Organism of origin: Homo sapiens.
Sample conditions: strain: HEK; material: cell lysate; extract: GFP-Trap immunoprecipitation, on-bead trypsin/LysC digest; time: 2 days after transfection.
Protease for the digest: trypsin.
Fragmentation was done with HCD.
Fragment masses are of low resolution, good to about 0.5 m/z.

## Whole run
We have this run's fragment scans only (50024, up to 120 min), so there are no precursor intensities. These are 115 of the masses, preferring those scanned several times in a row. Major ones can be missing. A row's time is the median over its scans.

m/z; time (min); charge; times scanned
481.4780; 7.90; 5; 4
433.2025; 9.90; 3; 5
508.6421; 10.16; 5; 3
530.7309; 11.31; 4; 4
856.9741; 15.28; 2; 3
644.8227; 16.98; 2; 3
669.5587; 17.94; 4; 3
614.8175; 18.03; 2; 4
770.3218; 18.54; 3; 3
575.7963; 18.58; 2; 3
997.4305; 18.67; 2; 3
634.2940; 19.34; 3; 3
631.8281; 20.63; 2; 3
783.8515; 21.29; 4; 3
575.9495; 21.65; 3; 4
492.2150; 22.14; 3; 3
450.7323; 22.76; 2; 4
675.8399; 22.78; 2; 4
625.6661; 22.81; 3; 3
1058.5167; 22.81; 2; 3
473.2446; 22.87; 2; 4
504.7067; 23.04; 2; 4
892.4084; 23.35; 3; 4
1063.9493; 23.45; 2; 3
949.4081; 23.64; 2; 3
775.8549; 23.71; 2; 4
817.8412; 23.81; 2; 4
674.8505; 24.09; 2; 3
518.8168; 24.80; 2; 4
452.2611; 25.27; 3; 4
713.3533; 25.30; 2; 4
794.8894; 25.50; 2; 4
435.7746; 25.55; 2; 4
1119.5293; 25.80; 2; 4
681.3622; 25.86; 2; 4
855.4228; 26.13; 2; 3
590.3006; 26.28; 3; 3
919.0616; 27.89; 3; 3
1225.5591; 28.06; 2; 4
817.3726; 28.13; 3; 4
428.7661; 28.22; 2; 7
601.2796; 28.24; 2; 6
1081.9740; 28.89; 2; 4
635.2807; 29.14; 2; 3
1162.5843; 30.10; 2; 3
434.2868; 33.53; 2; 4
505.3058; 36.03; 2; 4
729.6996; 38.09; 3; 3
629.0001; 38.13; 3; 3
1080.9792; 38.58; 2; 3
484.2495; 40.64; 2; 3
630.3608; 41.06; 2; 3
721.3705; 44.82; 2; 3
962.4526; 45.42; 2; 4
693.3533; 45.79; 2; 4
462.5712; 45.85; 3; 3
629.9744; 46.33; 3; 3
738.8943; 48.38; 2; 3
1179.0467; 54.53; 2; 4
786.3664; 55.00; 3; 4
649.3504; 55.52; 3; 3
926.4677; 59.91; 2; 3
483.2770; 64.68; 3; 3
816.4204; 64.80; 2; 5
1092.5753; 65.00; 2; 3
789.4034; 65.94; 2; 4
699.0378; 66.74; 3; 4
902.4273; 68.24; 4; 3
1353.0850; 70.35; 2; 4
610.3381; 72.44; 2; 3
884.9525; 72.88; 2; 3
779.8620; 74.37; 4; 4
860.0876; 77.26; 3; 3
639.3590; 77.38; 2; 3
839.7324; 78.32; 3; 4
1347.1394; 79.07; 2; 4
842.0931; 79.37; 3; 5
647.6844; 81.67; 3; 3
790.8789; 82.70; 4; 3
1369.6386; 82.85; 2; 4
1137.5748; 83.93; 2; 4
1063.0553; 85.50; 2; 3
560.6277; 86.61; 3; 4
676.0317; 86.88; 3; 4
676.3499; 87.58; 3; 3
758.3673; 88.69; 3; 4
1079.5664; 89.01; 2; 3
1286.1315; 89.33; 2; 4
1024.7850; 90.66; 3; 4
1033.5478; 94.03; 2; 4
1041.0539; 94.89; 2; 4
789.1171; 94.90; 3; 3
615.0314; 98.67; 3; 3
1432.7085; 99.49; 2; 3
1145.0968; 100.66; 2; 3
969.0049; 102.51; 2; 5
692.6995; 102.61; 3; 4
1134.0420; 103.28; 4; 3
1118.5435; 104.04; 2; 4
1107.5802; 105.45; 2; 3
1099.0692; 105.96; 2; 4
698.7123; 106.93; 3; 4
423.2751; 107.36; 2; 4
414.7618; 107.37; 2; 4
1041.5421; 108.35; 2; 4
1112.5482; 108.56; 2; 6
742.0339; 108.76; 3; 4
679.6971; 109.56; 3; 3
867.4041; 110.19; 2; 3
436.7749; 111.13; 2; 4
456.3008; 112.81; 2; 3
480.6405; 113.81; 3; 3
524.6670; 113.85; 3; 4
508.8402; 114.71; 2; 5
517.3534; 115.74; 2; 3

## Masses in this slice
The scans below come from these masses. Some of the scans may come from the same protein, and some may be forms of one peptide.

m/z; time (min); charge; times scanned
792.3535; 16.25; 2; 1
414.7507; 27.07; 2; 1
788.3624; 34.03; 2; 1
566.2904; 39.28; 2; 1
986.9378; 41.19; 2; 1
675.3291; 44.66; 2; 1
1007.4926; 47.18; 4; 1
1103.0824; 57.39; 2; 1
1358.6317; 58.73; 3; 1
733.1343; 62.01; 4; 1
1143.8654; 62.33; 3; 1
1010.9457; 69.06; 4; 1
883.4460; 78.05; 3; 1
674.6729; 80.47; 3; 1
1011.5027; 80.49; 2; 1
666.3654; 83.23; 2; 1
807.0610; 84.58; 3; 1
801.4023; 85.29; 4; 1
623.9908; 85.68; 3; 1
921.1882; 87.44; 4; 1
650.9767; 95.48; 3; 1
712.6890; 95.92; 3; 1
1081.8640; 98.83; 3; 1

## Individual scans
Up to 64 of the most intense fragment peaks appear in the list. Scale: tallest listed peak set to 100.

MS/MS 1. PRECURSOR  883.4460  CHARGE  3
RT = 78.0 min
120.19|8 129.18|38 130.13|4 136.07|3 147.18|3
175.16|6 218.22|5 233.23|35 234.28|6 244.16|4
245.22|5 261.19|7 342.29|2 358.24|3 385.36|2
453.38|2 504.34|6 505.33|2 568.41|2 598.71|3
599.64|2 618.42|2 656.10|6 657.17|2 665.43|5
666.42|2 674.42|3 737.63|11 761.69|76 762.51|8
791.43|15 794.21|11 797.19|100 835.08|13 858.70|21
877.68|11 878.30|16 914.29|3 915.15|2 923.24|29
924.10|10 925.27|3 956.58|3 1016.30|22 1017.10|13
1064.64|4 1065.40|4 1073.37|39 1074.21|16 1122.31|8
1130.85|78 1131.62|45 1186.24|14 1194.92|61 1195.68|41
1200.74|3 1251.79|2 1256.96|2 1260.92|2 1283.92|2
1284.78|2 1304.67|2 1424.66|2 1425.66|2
Peak labels: 175.16 [y1]; 598.71 [y10(2+)]; 656.10 [y11(2+)]; 737.63 [y12(2+)]; 794.21 [y13(2+)]; 858.70 [y14(2+)]; 923.24 [y15(2+)]; 1016.30 [y16(2+)]; 1073.37 [y17(2+)]; 1130.85 [y18(2+)]; 1194.92 [y19(2+)]; 261.19 [b2]; 504.34 [b4]; 358.24 [y3-NH3]; 674.42 [y6-H2O]; 233.23 [a2]; 120.19 [immonium F]; 136.07 [immonium Y]; 505.33 [b4 isotope]
Suggested sequence: FIKDNWEELYNRYQGGFLISR (very high)
Source protein: Puromycin-sensitive aminopeptidase (NPEPPS, P55786)

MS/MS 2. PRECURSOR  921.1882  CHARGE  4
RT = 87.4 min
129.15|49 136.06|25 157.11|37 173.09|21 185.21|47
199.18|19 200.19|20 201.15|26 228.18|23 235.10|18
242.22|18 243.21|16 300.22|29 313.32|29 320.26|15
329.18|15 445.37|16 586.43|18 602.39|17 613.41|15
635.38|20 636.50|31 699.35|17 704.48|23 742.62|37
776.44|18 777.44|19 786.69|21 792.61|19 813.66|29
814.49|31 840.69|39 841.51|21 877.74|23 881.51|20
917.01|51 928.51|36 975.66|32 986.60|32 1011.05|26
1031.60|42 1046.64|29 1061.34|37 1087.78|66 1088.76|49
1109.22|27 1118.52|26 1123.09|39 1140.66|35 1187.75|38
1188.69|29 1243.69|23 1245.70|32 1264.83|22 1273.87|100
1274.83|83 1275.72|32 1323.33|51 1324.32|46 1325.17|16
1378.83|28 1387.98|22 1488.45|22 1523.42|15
Peak labels: 602.39 [y5]; 1264.83 [y11]; 917.01 [y17(2+)]; 1387.98 [y26(2+)]; 1488.45 [y28(2+)]; 185.21 [b2]; 300.22 [b3]; 635.38 [b6]; 1140.66 [b23(2+)]; 129.15 [y1-H2O]; 1011.05 [b20-H2O(2+)]; 157.11 [a2]; 136.06 [immonium Y]
Suggested sequence: IADFGMASLQVGDSLLETSCGSPHYACPEVIRGEK at M+1 (moderate) or IADFGMASLQ[+0.9840]VGDSLLETSCGSPHYACPEVIRGEK (very low)
The extra dalton could be deamidation or an isotope peak.
Source protein: Serine/threonine-protein kinase BRSK2 (BRSK2, Q8IWQ3)

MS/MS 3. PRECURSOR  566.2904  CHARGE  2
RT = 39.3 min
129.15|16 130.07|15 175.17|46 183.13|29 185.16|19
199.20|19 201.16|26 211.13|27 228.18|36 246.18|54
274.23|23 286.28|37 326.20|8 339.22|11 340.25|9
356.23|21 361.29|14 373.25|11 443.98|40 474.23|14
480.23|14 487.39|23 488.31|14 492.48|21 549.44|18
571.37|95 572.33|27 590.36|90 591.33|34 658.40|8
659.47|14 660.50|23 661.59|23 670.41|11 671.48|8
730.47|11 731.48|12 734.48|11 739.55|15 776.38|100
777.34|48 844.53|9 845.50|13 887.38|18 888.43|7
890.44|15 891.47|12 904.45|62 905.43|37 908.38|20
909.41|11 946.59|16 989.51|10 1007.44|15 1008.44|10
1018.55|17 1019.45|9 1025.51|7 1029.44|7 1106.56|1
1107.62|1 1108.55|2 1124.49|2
Peak labels: 175.17 [y1]; 274.23 [y2]; 373.25 [y3]; 487.39 [y4]; 590.36 [y5]; 776.38 [y6]; 904.45 [y7]; 1018.55 [y8]; 228.18 [b2]; 356.23 [b3]; 211.13 [b2-NH3]; 339.22 [b3-NH3]; 591.33 [y5 isotope]; 777.34 [y6 isotope]; 905.43 [y7 isotope]; 1019.45 [y8 isotope]
Suggested sequence: LNQWCNVVR (high)
Source protein: Bifunctional glutamate/proline--tRNA ligase (EPRS1, P07814)

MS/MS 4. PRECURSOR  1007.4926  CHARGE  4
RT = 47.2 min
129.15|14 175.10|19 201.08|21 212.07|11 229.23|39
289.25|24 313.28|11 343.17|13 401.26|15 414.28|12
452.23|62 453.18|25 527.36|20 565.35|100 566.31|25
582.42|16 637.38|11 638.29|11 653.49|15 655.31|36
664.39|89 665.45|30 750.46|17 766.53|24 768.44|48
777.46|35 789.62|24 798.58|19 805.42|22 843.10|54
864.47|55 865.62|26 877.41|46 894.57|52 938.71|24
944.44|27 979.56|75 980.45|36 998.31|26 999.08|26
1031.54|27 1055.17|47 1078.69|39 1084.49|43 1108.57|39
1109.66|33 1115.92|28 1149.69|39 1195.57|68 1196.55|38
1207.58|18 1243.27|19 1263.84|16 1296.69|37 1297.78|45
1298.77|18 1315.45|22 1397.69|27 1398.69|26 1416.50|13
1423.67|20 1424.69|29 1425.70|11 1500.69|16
Peak labels: 175.10 [y1]; 289.25 [y2]; 452.23 [y3]; 565.35 [y4]; 664.39 [y5]; 777.46 [y6]; 864.47 [y7]; 979.56 [y8]; 1108.57 [y9]; 1195.57 [y10]; 1296.69 [y11]; 1397.69 [y12]; 1500.69 [y13]; 1243.27 [y33(3+)]; 229.23 [b2]; 401.26 [b4]; 1031.54 [b10]; 638.29 [b12(2+)]; 1149.69 [b21(2+)]; 1263.84 [b23(2+)]; 843.10 [b23(3+)]; 1315.45 [b24(2+)]; 877.41 [b24(3+)]; 1416.50 [b26(2+)]; 1055.17 [b29(3+)]; 201.08 [a2 or b4(2+)]; 944.44 [b26(3+) or b17(2+)]; 453.18 [y3 isotope]; 566.31 [y4 isotope]; 665.45 [y5 isotope]; 865.62 [y7 isotope]; 980.45 [y8 isotope]; 1109.66 [y9 isotope]; 1196.55 [y10 isotope]; 1398.69 [y12 isotope]
Suggested sequence: VEATKNETSAPFKERPTPSLNNNCTTSEDSLVLYNR at M+1 (very low) or VEATKNETSAPFKER[+0.9840]PTPSLNNNCTTSEDSLVLYNR (very low) or VEATKNETSAPFKERPTPSLNNN[+0.9840]CTTSEDSLVLYNR (very low) or VEATKNETSAPFKERPTPSLNN[+0.9840]NCTTSEDSLVLYNR (very low)
Source protein: Bifunctional glutamate/proline--tRNA ligase (EPRS1, P07814), if the peptide is right

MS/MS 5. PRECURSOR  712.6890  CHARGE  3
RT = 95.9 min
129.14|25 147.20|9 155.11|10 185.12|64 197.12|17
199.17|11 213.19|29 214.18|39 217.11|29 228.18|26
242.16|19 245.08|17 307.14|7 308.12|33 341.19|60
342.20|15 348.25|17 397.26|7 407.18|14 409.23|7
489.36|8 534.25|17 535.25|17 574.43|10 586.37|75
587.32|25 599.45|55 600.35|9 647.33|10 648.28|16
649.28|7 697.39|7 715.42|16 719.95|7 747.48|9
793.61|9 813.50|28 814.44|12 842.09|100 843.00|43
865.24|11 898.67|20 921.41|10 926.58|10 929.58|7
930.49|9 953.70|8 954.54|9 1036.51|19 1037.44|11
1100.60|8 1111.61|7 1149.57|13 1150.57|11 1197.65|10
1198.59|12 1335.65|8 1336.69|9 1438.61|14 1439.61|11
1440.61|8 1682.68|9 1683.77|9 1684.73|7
Peak labels: 147.20 [y1]; 574.43 [y4]; 921.41 [y7]; 1036.51 [y8]; 1149.57 [y9]; 1335.65 [y11]; 1438.61 [y12]; 719.95 [y12(2+)]; 793.61 [y13(2+)]; 1682.68 [y14]; 842.09 [y14(2+)]; 898.67 [y15(2+)]; 213.19 [b2]; 341.19 [b3]; 1100.60 [b10]; 129.14 [y1-H2O]; 953.70 [y16-H2O(2+)]; 534.25 [b5-NH3]; 1197.65 [b11-H2O]; 715.42 [b13-H2O(2+)]; 185.12 [a2]; 599.45 [y15(3+) or b11-H2O(2+)]; 1037.44 [y8 isotope]; 1150.57 [y9 isotope]; 1439.61 [y12 isotope]; 1683.77 [y14 isotope]
Suggested sequence: IVQIPFCGEIDCEDWIKK (high)
Source protein: Bifunctional glutamate/proline--tRNA ligase (EPRS1, P07814)

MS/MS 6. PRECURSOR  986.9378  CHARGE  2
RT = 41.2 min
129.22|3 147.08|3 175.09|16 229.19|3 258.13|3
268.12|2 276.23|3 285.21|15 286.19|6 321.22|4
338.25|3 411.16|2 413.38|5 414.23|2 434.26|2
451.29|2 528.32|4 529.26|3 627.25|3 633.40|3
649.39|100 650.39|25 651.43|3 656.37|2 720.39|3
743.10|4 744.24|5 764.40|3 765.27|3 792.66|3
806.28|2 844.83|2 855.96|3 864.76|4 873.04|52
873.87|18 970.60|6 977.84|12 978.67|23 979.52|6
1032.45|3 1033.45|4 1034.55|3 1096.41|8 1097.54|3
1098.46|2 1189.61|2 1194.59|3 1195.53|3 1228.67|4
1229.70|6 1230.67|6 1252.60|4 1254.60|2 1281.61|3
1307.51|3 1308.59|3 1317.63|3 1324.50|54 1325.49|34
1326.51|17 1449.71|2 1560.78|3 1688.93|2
Peak labels: 175.09 [y1]; 338.25 [y2]; 451.29 [y3]; 649.39 [y5]; 764.40 [y6]; 720.39 [y12(2+)]; 873.04 [y15(2+)]; 229.19 [b2]; 1324.50 [b12]; 321.22 [y2-NH3]; 434.26 [y3-NH3]; 1033.45 [y8-H2O]; 1194.59 [y10-NH3]; 1308.59 [y11-NH3]; 744.24 [b7-H2O]; 977.84 [prec-H2O(2+)]; 650.39 [y5 isotope]
Suggested sequence: IDMSSNNGCMRDPTLYR (high)
Source protein: Bifunctional glutamate/proline--tRNA ligase (EPRS1, P07814)

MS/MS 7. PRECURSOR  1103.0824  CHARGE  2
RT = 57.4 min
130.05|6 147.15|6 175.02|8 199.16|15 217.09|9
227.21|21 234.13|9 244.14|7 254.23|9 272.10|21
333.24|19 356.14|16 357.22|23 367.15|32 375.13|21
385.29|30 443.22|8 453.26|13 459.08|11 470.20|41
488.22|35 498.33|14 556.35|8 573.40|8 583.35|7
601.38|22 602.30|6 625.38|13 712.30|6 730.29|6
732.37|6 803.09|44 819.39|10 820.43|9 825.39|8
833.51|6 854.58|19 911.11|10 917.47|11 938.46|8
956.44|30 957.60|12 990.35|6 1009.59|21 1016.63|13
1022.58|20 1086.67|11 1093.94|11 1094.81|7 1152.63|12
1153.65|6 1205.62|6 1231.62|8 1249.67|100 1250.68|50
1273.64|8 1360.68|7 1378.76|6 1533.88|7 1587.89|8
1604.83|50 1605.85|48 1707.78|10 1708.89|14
Peak labels: 147.15 [y1]; 234.13 [y2]; 333.24 [y3]; 732.37 [y7]; 819.39 [y8]; 1152.63 [y11]; 1249.67 [y12]; 625.38 [y12(2+)]; 1378.76 [y13]; 1604.83 [y15]; 803.09 [y15(2+)]; 1707.78 [y16]; 854.58 [y16(2+)]; 911.11 [y17(2+)]; 990.35 [y19(2+)]; 227.21 [b2]; 385.29 [b4]; 498.33 [b5]; 601.38 [b6]; 130.05 [y1-NH3]; 217.09 [y2-NH3]; 556.35 [y5-H2O]; 1360.68 [y13-H2O]; 1587.89 [y15-NH3]; 367.15 [b4-H2O]; 583.35 [b6-H2O]; 938.46 [b9-H2O]; 199.16 [a2]; 357.22 [a4]; 573.40 [a6]; 956.44 [b9 or y9]; 1093.94 [prec-H2O(2+)]; 602.30 [b6 isotope]; 1153.65 [y11 isotope]; 1250.68 [y12 isotope]; 1605.85 [y15 isotope]
Suggested sequence: LLSALCPEEPPVHSSAQIVSK (high)
Source protein: Translation initiation factor eIF2B subunit gamma (EIF2B3, Q9NR50)

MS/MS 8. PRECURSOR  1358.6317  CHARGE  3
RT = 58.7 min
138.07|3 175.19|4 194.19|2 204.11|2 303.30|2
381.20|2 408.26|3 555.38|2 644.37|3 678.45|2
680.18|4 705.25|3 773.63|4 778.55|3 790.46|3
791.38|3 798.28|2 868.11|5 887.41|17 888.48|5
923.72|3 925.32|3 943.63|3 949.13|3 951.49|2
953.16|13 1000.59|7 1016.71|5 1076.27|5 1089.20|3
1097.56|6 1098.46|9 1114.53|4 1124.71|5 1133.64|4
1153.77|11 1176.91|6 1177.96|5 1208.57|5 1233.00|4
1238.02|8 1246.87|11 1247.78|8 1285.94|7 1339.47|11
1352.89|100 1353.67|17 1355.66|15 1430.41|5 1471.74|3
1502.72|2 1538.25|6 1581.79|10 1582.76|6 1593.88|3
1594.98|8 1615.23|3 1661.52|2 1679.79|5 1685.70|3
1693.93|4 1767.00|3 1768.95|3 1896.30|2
Peak labels: 175.19 [y1]; 303.30 [y2]; 790.46 [y8]; 887.41 [y9]; 1000.59 [y10]; 1355.66 [y13]; 678.45 [y13(2+)]; 1581.79 [y15]; 1133.64 [y21(2+)]; 1176.91 [y22(2+)]; 1153.77 [b21(2+)]; 1246.87 [b23(2+)]; 1593.88 [b29(2+)]; 1124.71 [y21-H2O(2+)]; 1339.47 [y25-H2O(2+)]; 408.26 [b4-H2O]; 953.16 [y18(2+) or b18-H2O(2+)]; 1238.02 [b23-H2O(2+) or b23-NH3(2+)]; 1582.76 [y15 isotope]
Suggested sequence: EPAQQGPTPSRVELDDSDVFHGEPEPEELPGGTGSQQR at M+1 (high)
Source protein: Rho guanine nucleotide exchange factor 11 (ARHGEF11, O15085)

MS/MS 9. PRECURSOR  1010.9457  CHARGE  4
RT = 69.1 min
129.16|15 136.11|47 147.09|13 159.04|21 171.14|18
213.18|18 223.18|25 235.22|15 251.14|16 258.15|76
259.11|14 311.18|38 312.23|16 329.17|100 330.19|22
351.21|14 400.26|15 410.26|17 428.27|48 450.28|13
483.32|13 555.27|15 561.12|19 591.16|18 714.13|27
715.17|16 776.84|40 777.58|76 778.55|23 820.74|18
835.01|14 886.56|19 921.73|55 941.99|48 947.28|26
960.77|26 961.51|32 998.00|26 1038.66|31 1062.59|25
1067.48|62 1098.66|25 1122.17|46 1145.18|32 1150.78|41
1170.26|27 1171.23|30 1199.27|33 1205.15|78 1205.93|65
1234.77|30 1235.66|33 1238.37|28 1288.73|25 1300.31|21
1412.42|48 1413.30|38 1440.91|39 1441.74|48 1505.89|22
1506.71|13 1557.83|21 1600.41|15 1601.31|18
Peak labels: 147.09 [y1]; 351.21 [y3]; 450.28 [y4]; 886.56 [y7]; 1098.66 [y9]; 714.13 [y12(2+)]; 835.01 [y14(2+)]; 947.28 [y16(2+)]; 1170.26 [y20(2+)]; 1234.77 [y21(2+)]; 1412.42 [y24(2+)]; 941.99 [y24(3+)]; 1440.91 [y25(2+)]; 960.77 [y25(3+)]; 1600.41 [y28(2+)]; 1067.48 [y28(3+)]; 1150.78 [y30(3+)]; 1205.15 [y31(3+)]; 258.15 [b3]; 329.17 [b4]; 428.27 [b5]; 591.16 [b6]; 129.16 [y1-H2O]; 311.18 [b4-H2O]; 410.26 [b5-H2O]; 400.26 [a5]; 136.11 [immonium Y]
Suggested sequence: SAVAVYSYSCEGPEEESEDDSHLEGRDPDIWHVGFK at M+1 (low)
Source protein: Alpha-ketoglutarate-dependent dioxygenase FTO (FTO, Q9C0B1), if the peptide is right

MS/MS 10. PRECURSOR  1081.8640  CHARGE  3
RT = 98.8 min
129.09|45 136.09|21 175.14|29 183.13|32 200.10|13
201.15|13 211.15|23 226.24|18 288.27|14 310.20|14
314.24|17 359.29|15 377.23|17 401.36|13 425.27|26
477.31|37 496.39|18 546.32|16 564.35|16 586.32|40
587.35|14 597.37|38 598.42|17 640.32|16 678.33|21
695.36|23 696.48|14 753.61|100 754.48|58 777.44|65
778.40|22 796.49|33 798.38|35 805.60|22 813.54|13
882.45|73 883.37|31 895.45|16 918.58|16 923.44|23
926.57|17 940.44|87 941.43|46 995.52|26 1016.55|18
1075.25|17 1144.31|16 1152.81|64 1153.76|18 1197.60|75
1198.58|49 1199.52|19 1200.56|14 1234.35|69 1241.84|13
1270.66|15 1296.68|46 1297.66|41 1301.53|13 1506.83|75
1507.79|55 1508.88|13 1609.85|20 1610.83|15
Peak labels: 175.14 [y1]; 288.27 [y2]; 359.29 [y3]; 496.39 [y4]; 597.37 [y5]; 377.23 [y7(2+)]; 882.45 [y8]; 995.52 [y9]; 1197.60 [y11]; 1296.68 [y12]; 1506.83 [y14]; 1609.85 [y15]; 805.60 [y15(2+)]; 1152.81 [y21(2+)]; 1234.35 [y22(2+)]; 564.35 [b5]; 678.33 [b6]; 777.44 [b7]; 940.44 [b8]; 1301.53 [b11]; 546.32 [b5-H2O]; 923.44 [b8-NH3]; 753.61 [y7 or y14(2+)]; 136.09 [immonium Y]; 598.42 [y5 isotope]; 778.40 [b7 isotope]; 883.37 [y8 isotope]; 941.43 [b8 isotope]; 1198.58 [y11 isotope]; 1297.66 [y12 isotope]; 1507.79 [y14 isotope]; 1610.83 [y15 isotope]
Suggested sequence: TGNKYNVYPTYDFACPIVDSIEGVTHALR (high)
Source protein: Bifunctional glutamate/proline--tRNA ligase (EPRS1, P07814)

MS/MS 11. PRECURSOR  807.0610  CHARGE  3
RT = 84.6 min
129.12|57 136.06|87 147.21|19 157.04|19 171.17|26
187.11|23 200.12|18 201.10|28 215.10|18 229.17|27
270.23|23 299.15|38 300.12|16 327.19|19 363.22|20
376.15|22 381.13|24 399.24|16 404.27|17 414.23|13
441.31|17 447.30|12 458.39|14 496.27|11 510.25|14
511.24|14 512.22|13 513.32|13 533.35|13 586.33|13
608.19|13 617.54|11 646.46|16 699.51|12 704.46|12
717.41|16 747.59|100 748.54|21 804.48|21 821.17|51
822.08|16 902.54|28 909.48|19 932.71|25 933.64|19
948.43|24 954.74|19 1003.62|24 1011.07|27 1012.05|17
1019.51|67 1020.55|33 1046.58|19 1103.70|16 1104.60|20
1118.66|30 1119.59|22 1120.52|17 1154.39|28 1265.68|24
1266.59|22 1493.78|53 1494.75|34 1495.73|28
Peak labels: 147.21 [y1]; 404.27 [y3]; 533.35 [y4]; 646.46 [y5]; 717.41 [y6]; 804.48 [y7]; 1019.51 [y9]; 510.25 [y9(2+)]; 1118.66 [y10]; 1265.68 [y11]; 1493.78 [y13]; 747.59 [y13(2+)]; 821.17 [y14(2+)]; 902.54 [y15(2+)]; 1011.07 [y17(2+)]; 171.17 [b2]; 270.23 [b3]; 399.24 [b4]; 1154.39 [b10]; 129.12 [y1-H2O]; 496.27 [b5-NH3]; 909.48 [b8-NH3]; 136.06 [immonium Y]; 1020.55 [y9 isotope]; 1119.59 [y10 isotope]; 1266.59 [y11 isotope]; 1494.75 [y13 isotope]
Suggested sequence: LGVENCYFPMFVSQSALEKEK (high)
Source protein: Bifunctional glutamate/proline--tRNA ligase (EPRS1, P07814)

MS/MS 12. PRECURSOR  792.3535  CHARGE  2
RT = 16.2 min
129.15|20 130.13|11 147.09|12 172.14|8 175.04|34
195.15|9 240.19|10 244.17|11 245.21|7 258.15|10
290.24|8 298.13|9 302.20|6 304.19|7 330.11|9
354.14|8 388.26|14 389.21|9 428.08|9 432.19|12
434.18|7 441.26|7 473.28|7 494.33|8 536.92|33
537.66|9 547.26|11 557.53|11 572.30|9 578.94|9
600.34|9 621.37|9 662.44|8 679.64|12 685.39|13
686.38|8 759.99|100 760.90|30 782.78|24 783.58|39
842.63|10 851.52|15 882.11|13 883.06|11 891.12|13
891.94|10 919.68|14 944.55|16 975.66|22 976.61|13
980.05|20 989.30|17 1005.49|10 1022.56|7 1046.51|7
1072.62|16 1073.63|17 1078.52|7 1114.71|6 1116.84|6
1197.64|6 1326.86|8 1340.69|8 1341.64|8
Peak labels: -
Suggested sequence: no peptide assigned

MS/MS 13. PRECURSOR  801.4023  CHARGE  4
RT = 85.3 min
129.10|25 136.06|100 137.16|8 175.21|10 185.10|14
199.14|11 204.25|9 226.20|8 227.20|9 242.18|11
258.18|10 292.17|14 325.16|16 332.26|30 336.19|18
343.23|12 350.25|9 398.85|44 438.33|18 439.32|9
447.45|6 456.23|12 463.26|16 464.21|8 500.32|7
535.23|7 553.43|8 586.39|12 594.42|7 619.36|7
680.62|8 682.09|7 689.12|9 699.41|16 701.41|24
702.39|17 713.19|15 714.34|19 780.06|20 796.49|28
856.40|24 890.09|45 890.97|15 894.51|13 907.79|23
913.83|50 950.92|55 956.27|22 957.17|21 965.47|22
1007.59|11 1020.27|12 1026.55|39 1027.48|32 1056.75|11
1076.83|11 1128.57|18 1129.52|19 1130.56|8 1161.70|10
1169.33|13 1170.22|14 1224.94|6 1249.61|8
Peak labels: 204.25 [y2]; 332.26 [y3]; 447.45 [y4]; 594.42 [y5]; 894.51 [y7]; 1007.59 [y8]; 1249.61 [y10]; 1020.27 [y16(2+)]; 1076.83 [y17(2+)]; 1169.33 [y19(2+)]; 780.06 [y19(3+)]; 856.40 [y21(3+)]; 890.09 [y22(3+)]; 913.83 [y23(3+)]; 336.19 [b3]; 535.23 [b5]; 129.10 [y1-H2O]; 619.36 [b6-NH3]; 956.27 [y15(2+) or y24(3+)]; 136.06 [immonium Y]
Suggested sequence: DGYQATTQGQLKEQLYQEIIHYFDKGK at M+1 (very high)
Source protein: Dedicator of cytokinesis protein 1 (DOCK1, Q14185)

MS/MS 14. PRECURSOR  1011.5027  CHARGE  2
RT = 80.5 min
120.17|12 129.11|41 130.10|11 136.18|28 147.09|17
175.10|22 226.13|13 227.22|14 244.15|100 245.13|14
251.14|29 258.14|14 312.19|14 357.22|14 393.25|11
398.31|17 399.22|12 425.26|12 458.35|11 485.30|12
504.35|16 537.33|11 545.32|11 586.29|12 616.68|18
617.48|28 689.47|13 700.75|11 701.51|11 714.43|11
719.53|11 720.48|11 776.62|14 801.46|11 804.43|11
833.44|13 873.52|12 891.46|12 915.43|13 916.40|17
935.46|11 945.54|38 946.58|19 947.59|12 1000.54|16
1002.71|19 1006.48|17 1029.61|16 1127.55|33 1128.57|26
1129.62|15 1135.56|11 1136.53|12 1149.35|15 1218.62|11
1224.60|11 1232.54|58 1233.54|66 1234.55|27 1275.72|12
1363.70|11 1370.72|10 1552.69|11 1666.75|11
Peak labels: 147.09 [y1]; 244.15 [y2]; 357.22 [y3]; 873.52 [y8]; 1218.62 [y11]; 504.35 [b4]; 804.43 [b7]; 935.46 [b8]; 1149.35 [b10]; 1552.69 [b14]; 833.44 [b15(2+)]; 129.11 [y1-H2O]; 226.13 [y2-H2O]; 227.22 [y2-NH3]; 258.14 [b2-H2O]; 1002.71 [prec-H2O(2+)]; 120.17 [immonium F]
Suggested sequence: KFLDGNEMTLADCNLLPK (high)
Source protein: Chloride intracellular channel protein 4 (CLIC4, Q9Y696)

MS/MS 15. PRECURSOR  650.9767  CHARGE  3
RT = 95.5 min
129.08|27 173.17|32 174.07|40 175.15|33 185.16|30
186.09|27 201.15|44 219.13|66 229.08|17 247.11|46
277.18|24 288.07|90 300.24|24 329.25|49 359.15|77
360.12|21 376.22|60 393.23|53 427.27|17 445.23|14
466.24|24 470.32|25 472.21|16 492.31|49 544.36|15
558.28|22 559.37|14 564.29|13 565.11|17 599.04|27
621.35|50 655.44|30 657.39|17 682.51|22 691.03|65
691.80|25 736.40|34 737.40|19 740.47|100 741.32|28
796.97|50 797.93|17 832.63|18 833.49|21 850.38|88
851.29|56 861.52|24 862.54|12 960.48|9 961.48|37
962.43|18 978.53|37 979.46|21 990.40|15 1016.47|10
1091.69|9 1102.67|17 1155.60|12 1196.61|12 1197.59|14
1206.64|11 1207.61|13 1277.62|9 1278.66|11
Peak labels: -
Suggested sequence: no confident match

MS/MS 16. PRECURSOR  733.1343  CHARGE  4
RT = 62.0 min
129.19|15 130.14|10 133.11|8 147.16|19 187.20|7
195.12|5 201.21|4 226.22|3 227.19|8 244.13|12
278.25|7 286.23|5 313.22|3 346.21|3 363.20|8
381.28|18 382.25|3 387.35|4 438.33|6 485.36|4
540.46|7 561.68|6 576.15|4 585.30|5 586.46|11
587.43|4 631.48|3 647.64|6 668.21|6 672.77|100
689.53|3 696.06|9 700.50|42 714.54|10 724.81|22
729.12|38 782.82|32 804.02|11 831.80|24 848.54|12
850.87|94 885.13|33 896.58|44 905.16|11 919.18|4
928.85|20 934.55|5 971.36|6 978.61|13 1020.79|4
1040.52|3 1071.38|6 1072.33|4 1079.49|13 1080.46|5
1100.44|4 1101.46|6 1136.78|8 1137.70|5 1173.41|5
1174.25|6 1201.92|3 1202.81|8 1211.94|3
Peak labels: 147.16 [y1]; 278.25 [y2]; 631.48 [y7]; 1101.46 [y11]; 1020.79 [y20(2+)]; 1071.38 [y21(2+)]; 714.54 [y21(3+)]; 1173.41 [y23(2+)]; 782.82 [y23(3+)]; 850.87 [y25(3+)]; 896.58 [y26(3+)]; 244.13 [b2]; 381.28 [b3]; 438.33 [b4]; 585.30 [b5]; 885.13 [b26(3+)]; 928.85 [b27(3+)]; 129.19 [y1-H2O]; 226.22 [b2-H2O]; 227.19 [b2-NH3]; 363.20 [b3-H2O]; 831.80 [y24(3+) or b24-H2O(3+)]; 382.25 [b3 isotope]
Suggested sequence: DQHGFGFTVSGDRIVLVQSVRPGGAAMK (very high)
Source protein: Rho guanine nucleotide exchange factor 11 (ARHGEF11, O15085)

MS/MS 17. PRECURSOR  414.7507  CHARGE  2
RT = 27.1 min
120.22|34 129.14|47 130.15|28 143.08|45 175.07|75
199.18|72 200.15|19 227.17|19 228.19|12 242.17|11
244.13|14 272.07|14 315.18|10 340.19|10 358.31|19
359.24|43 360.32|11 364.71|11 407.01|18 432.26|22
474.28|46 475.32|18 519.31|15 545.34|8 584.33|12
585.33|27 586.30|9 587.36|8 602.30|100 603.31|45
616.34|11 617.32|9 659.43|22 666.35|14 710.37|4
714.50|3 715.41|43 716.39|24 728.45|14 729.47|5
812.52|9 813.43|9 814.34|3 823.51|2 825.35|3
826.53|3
Peak labels: 175.07 [y1]; 359.24 [y3]; 474.28 [y4]; 602.30 [y5]; 715.41 [y6]; 358.31 [y6(2+)]; 227.17 [b2]; 584.33 [y5-H2O]; 585.33 [y5-NH3]; 199.18 [a2]; 360.32 [y3 isotope]; 475.32 [y4 isotope]; 586.30 [y5-NH3 isotope]; 603.31 [y5 isotope]; 716.39 [y6 isotope]
Suggested sequence: LLQDAIR (high)

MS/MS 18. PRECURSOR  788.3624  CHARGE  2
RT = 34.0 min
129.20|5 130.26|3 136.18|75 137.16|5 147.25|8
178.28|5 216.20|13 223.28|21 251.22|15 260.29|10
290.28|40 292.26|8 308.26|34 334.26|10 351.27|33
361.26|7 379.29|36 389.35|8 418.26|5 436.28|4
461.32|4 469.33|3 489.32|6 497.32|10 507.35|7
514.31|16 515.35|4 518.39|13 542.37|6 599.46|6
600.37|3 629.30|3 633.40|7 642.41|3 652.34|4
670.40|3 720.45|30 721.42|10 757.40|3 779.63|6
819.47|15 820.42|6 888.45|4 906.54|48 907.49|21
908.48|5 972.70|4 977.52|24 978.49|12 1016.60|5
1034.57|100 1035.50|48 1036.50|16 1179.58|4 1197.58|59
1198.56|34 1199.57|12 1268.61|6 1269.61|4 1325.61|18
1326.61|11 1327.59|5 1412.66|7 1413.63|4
Peak labels: 147.25 [y1]; 260.29 [y2]; 389.35 [y3]; 518.39 [y4]; 633.40 [y5]; 720.45 [y6]; 819.47 [y7]; 906.54 [y8]; 977.52 [y9]; 489.32 [y9(2+)]; 1034.57 [y10]; 1197.58 [y11]; 1268.61 [y12]; 1325.61 [y13]; 251.22 [b2]; 308.26 [b3]; 379.29 [b4]; 542.37 [b5]; 670.40 [b7]; 757.40 [b8]; 129.20 [y1-H2O]; 888.45 [y8-H2O]; 1016.60 [y10-H2O]; 1179.58 [y11-H2O]; 290.28 [b3-H2O]; 361.26 [b4-H2O]; 652.34 [b7-H2O]; 223.28 [a2]; 351.27 [a4]; 514.31 [a5]; 642.41 [a7]; 779.63 [prec-H2O(2+)]; 721.42 [y6 isotope]; 820.42 [y7 isotope]; 907.49 [y8 isotope]; 978.49 [y9 isotope]; 1035.50 [y10 isotope]; 1198.56 [y11 isotope]; 1269.61 [y12 isotope]; 1326.61 [y13 isotope]
Suggested sequence: YSGAYGASVSDEELK (very high)
Source protein: MICOS complex subunit MIC19 (CHCHD3, Q9NX63)

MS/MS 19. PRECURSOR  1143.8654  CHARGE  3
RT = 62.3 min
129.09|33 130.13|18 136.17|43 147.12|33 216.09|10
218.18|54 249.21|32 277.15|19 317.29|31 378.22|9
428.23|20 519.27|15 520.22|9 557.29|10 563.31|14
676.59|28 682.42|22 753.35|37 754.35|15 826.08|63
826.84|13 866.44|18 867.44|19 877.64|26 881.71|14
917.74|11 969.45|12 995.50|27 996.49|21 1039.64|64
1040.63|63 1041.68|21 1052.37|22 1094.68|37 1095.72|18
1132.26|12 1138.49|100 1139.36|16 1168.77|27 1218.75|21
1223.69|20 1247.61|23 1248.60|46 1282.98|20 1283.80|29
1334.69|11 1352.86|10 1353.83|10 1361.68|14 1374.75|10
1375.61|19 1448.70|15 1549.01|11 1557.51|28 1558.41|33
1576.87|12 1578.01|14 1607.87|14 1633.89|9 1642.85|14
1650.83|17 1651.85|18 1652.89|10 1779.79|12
Peak labels: 147.12 [y1]; 218.18 [y2]; 317.29 [y3]; 519.27 [y5]; 682.42 [y6]; 753.35 [y7]; 866.44 [y8]; 995.50 [y9]; 1094.68 [y10]; 1223.69 [y11]; 676.59 [y12(2+)]; 1650.83 [y15]; 826.08 [y15(2+)]; 877.64 [y16(2+)]; 1352.86 [y24(2+)]; 277.15 [b2]; 378.22 [b3]; 563.31 [b5]; 969.45 [b8]; 1779.79 [b15]; 1039.64 [b18(2+)]; 1168.77 [b20(2+)]; 1282.98 [b22(2+)]; 1374.75 [b24(2+)]; 1557.51 [b27(2+)]; 129.09 [y1-H2O]; 1334.69 [y12-NH3]; 1448.70 [y13-H2O]; 249.21 [a2]; 136.17 [immonium Y]; 754.35 [y7 isotope]; 996.49 [y9 isotope]; 1095.72 [y10 isotope]; 1651.85 [y15 isotope]
Suggested sequence: YLTNAYSRDEFTNTCPSDKEVEIAYSDVAK (high)
Source protein: Chloride intracellular channel protein 4 (CLIC4, Q9Y696)

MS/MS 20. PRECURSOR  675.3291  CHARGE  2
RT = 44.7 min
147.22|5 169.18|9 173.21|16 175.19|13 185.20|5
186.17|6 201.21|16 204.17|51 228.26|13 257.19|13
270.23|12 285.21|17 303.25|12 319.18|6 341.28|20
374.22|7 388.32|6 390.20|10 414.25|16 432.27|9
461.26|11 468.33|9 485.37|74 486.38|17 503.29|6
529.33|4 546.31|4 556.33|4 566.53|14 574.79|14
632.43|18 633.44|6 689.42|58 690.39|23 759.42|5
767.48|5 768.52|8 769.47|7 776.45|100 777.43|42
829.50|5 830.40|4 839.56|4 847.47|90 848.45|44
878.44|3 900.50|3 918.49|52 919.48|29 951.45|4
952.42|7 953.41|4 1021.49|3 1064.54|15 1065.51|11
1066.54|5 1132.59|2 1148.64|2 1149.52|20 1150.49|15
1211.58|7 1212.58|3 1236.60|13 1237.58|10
Peak labels: 147.22 [y1]; 374.22 [y3]; 503.29 [y4]; 632.43 [y5]; 848.45 [y7]; 951.45 [y8]; 1064.54 [y9]; 847.47 [b7]; 1132.59 [b9]; 201.21 [y2-NH3]; 829.50 [b7-H2O]; 485.37 [b4-NH3 or y4-H2O]; 633.44 [y5 isotope]; 1065.51 [y9 isotope]
Suggested sequence: ERICSEEERAK (high)
Source protein: MICOS complex subunit MIC19 (CHCHD3, Q9NX63)

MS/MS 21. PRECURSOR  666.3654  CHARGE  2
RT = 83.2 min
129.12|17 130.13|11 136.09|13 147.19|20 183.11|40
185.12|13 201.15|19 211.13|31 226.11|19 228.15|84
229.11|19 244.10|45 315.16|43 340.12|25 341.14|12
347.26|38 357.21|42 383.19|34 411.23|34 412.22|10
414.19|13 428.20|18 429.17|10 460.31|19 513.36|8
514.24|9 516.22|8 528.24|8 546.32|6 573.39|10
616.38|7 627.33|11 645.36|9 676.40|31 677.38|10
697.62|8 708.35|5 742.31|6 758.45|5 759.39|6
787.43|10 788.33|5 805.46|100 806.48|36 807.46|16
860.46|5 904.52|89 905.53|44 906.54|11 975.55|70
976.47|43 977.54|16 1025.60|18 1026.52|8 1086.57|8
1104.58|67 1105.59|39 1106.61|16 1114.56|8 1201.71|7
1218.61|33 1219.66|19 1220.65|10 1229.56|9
Peak labels: 147.19 [y1]; 347.26 [y3]; 460.31 [y4]; 573.39 [y5]; 676.40 [y6]; 805.46 [y7]; 904.52 [y8]; 975.55 [y9]; 1104.58 [y10]; 1218.61 [y11]; 228.15 [b2]; 357.21 [b3]; 428.20 [b4]; 759.39 [b7]; 129.12 [y1-H2O]; 787.43 [y7-H2O]; 1086.57 [y10-H2O]; 1201.71 [y11-NH3]; 211.13 [b2-NH3]; 340.12 [b3-NH3]; 411.23 [b4-NH3]; 742.31 [b7-NH3]; 412.22 [b4-NH3 isotope]; 677.38 [y6 isotope]; 806.48 [y7 isotope]; 905.53 [y8 isotope]; 976.47 [y9 isotope]; 1105.59 [y10 isotope]; 1219.66 [y11 isotope]
Suggested sequence: INEAVECLLSLK (high)
Source protein: Bifunctional glutamate/proline--tRNA ligase (EPRS1, P07814)

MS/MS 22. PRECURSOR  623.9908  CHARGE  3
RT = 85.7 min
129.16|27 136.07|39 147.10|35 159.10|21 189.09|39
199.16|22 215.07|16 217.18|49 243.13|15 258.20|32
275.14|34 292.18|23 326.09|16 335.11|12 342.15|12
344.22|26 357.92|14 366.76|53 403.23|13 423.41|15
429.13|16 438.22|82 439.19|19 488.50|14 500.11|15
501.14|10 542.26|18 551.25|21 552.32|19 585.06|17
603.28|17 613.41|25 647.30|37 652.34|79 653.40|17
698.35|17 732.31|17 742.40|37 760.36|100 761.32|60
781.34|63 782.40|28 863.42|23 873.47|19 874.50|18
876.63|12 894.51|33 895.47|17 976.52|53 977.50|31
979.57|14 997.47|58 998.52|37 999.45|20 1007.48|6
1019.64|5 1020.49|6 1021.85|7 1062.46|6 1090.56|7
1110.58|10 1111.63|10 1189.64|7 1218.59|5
Peak labels: 147.10 [y1]; 275.14 [y2]; 438.22 [y3]; 551.25 [y4]; 652.34 [y5]; 781.34 [y6]; 894.51 [y7]; 997.47 [y8]; 1110.58 [y9]; 342.15 [b3]; 500.11 [b5]; 647.30 [b6]; 760.36 [b7]; 873.47 [b8]; 976.52 [b9]; 1218.59 [b11]; 603.28 [y10-H2O(2+)]; 742.40 [b7-H2O]; 136.07 [immonium Y]; 439.19 [y3 isotope]; 653.40 [y5 isotope]; 761.32 [b7 isotope]; 782.40 [y6 isotope]; 895.47 [y7 isotope]; 977.50 [b9 isotope]; 998.52 [y8 isotope]
Suggested sequence: FGHGTFLLCLETIYQK (high)
Source protein: Haloacid dehalogenase-like hydrolase domain-containing 5 (HDHD5, Q9BXW7)

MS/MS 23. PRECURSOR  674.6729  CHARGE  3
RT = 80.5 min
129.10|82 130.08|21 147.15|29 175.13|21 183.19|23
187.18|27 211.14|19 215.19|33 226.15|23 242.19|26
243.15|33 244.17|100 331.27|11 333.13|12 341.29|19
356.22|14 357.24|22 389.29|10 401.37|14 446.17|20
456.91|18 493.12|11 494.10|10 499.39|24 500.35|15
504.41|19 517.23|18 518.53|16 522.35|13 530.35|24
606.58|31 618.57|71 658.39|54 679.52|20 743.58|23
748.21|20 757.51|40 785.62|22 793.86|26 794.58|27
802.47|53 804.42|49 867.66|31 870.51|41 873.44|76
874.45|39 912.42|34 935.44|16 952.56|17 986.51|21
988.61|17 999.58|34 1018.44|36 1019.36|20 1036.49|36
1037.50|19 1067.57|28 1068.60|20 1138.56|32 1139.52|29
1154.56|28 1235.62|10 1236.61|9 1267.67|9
Same neutral mass as scan 14, in a different charge state and at about the same time. Recurring here: that scan's b4, b7, b8, y1, y2, y3 and y8.
Peak labels: 147.15 [y1]; 244.17 [y2]; 357.24 [y3]; 802.47 [y7]; 873.44 [y8]; 986.51 [y9]; 389.29 [b3]; 504.41 [b4]; 804.42 [b7]; 935.44 [b8]; 1036.49 [b9]; 129.10 [y1-H2O]; 226.15 [y2-H2O]; 658.39 [b6-NH3]; 1018.44 [b9-H2O]; 874.45 [y8 isotope]; 1019.36 [b9-H2O isotope]; 1037.50 [b9 isotope]
Suggested sequence: KFLDGNEMTLADCNLLPK (high)
Source protein: Chloride intracellular channel protein 4 (CLIC4, Q9Y696)

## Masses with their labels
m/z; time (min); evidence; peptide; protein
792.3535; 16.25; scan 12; no label; -
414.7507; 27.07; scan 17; LLQDAIR; -
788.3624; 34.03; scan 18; YSGAYGASVSDEELK; CHCHD3
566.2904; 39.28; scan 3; LNQWCNVVR; EPRS1
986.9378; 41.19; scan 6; IDMSSNNGCMRDPTLYR; EPRS1
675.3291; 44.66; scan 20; ERICSEEERAK; CHCHD3
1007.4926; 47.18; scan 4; VEATKNETSAPFKERPTPSLNNNCTTSEDSLVLYNR at M+1 (only a guess); EPRS1, if the peptide is right
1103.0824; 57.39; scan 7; LLSALCPEEPPVHSSAQIVSK; EIF2B3
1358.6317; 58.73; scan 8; EPAQQGPTPSRVELDDSDVFHGEPEPEELPGGTGSQQR at M+1; ARHGEF11
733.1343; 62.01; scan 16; DQHGFGFTVSGDRIVLVQSVRPGGAAMK; ARHGEF11
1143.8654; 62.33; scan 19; YLTNAYSRDEFTNTCPSDKEVEIAYSDVAK; CLIC4
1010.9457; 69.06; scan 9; SAVAVYSYSCEGPEEESEDDSHLEGRDPDIWHVGFK at M+1 (only a guess); FTO, if the peptide is right
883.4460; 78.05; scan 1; FIKDNWEELYNRYQGGFLISR; NPEPPS
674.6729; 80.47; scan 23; KFLDGNEMTLADCNLLPK; CLIC4
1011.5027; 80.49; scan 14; KFLDGNEMTLADCNLLPK; CLIC4
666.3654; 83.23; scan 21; INEAVECLLSLK; EPRS1
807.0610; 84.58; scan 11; LGVENCYFPMFVSQSALEKEK; EPRS1
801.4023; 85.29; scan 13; DGYQATTQGQLKEQLYQEIIHYFDKGK at M+1; DOCK1
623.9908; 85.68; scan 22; FGHGTFLLCLETIYQK; HDHD5
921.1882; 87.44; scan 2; IADFGMASLQVGDSLLETSCGSPHYACPEVIRGEK at M+1 (uncertain); BRSK2
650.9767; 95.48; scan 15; no label; -
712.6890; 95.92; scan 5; IVQIPFCGEIDCEDWIKK; EPRS1
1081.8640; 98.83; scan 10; TGNKYNVYPTYDFACPIVDSIEGVTHALR; EPRS1

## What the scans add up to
- Scans 3, 5, 6, 10, 11 and 21: 6 peptides of Bifunctional glutamate/proline--tRNA ligase (EPRS1, P07814). These scans cover residues 342-358, 367-395, 850-861, 1071-1091, 1144-1152 and 1442-1459 of its 1512 residues. Scan 4 may belong here too.
- Scans 8 and 16: 2 peptides of Rho guanine nucleotide exchange factor 11 (ARHGEF11, O15085). These scans cover residues 53-80 and 1101-1138 of its 1522 residues.
- Scans 14, 19 and 23: 2 peptides of Chloride intracellular channel protein 4 (CLIC4, Q9Y696). These scans cover residues 177-194 and 220-249 of its 253 residues.
- Scans 18 and 20: 2 peptides of MICOS complex subunit MIC19 (CHCHD3, Q9NX63). These scans cover residues 49-63 and 109-119 of its 227 residues.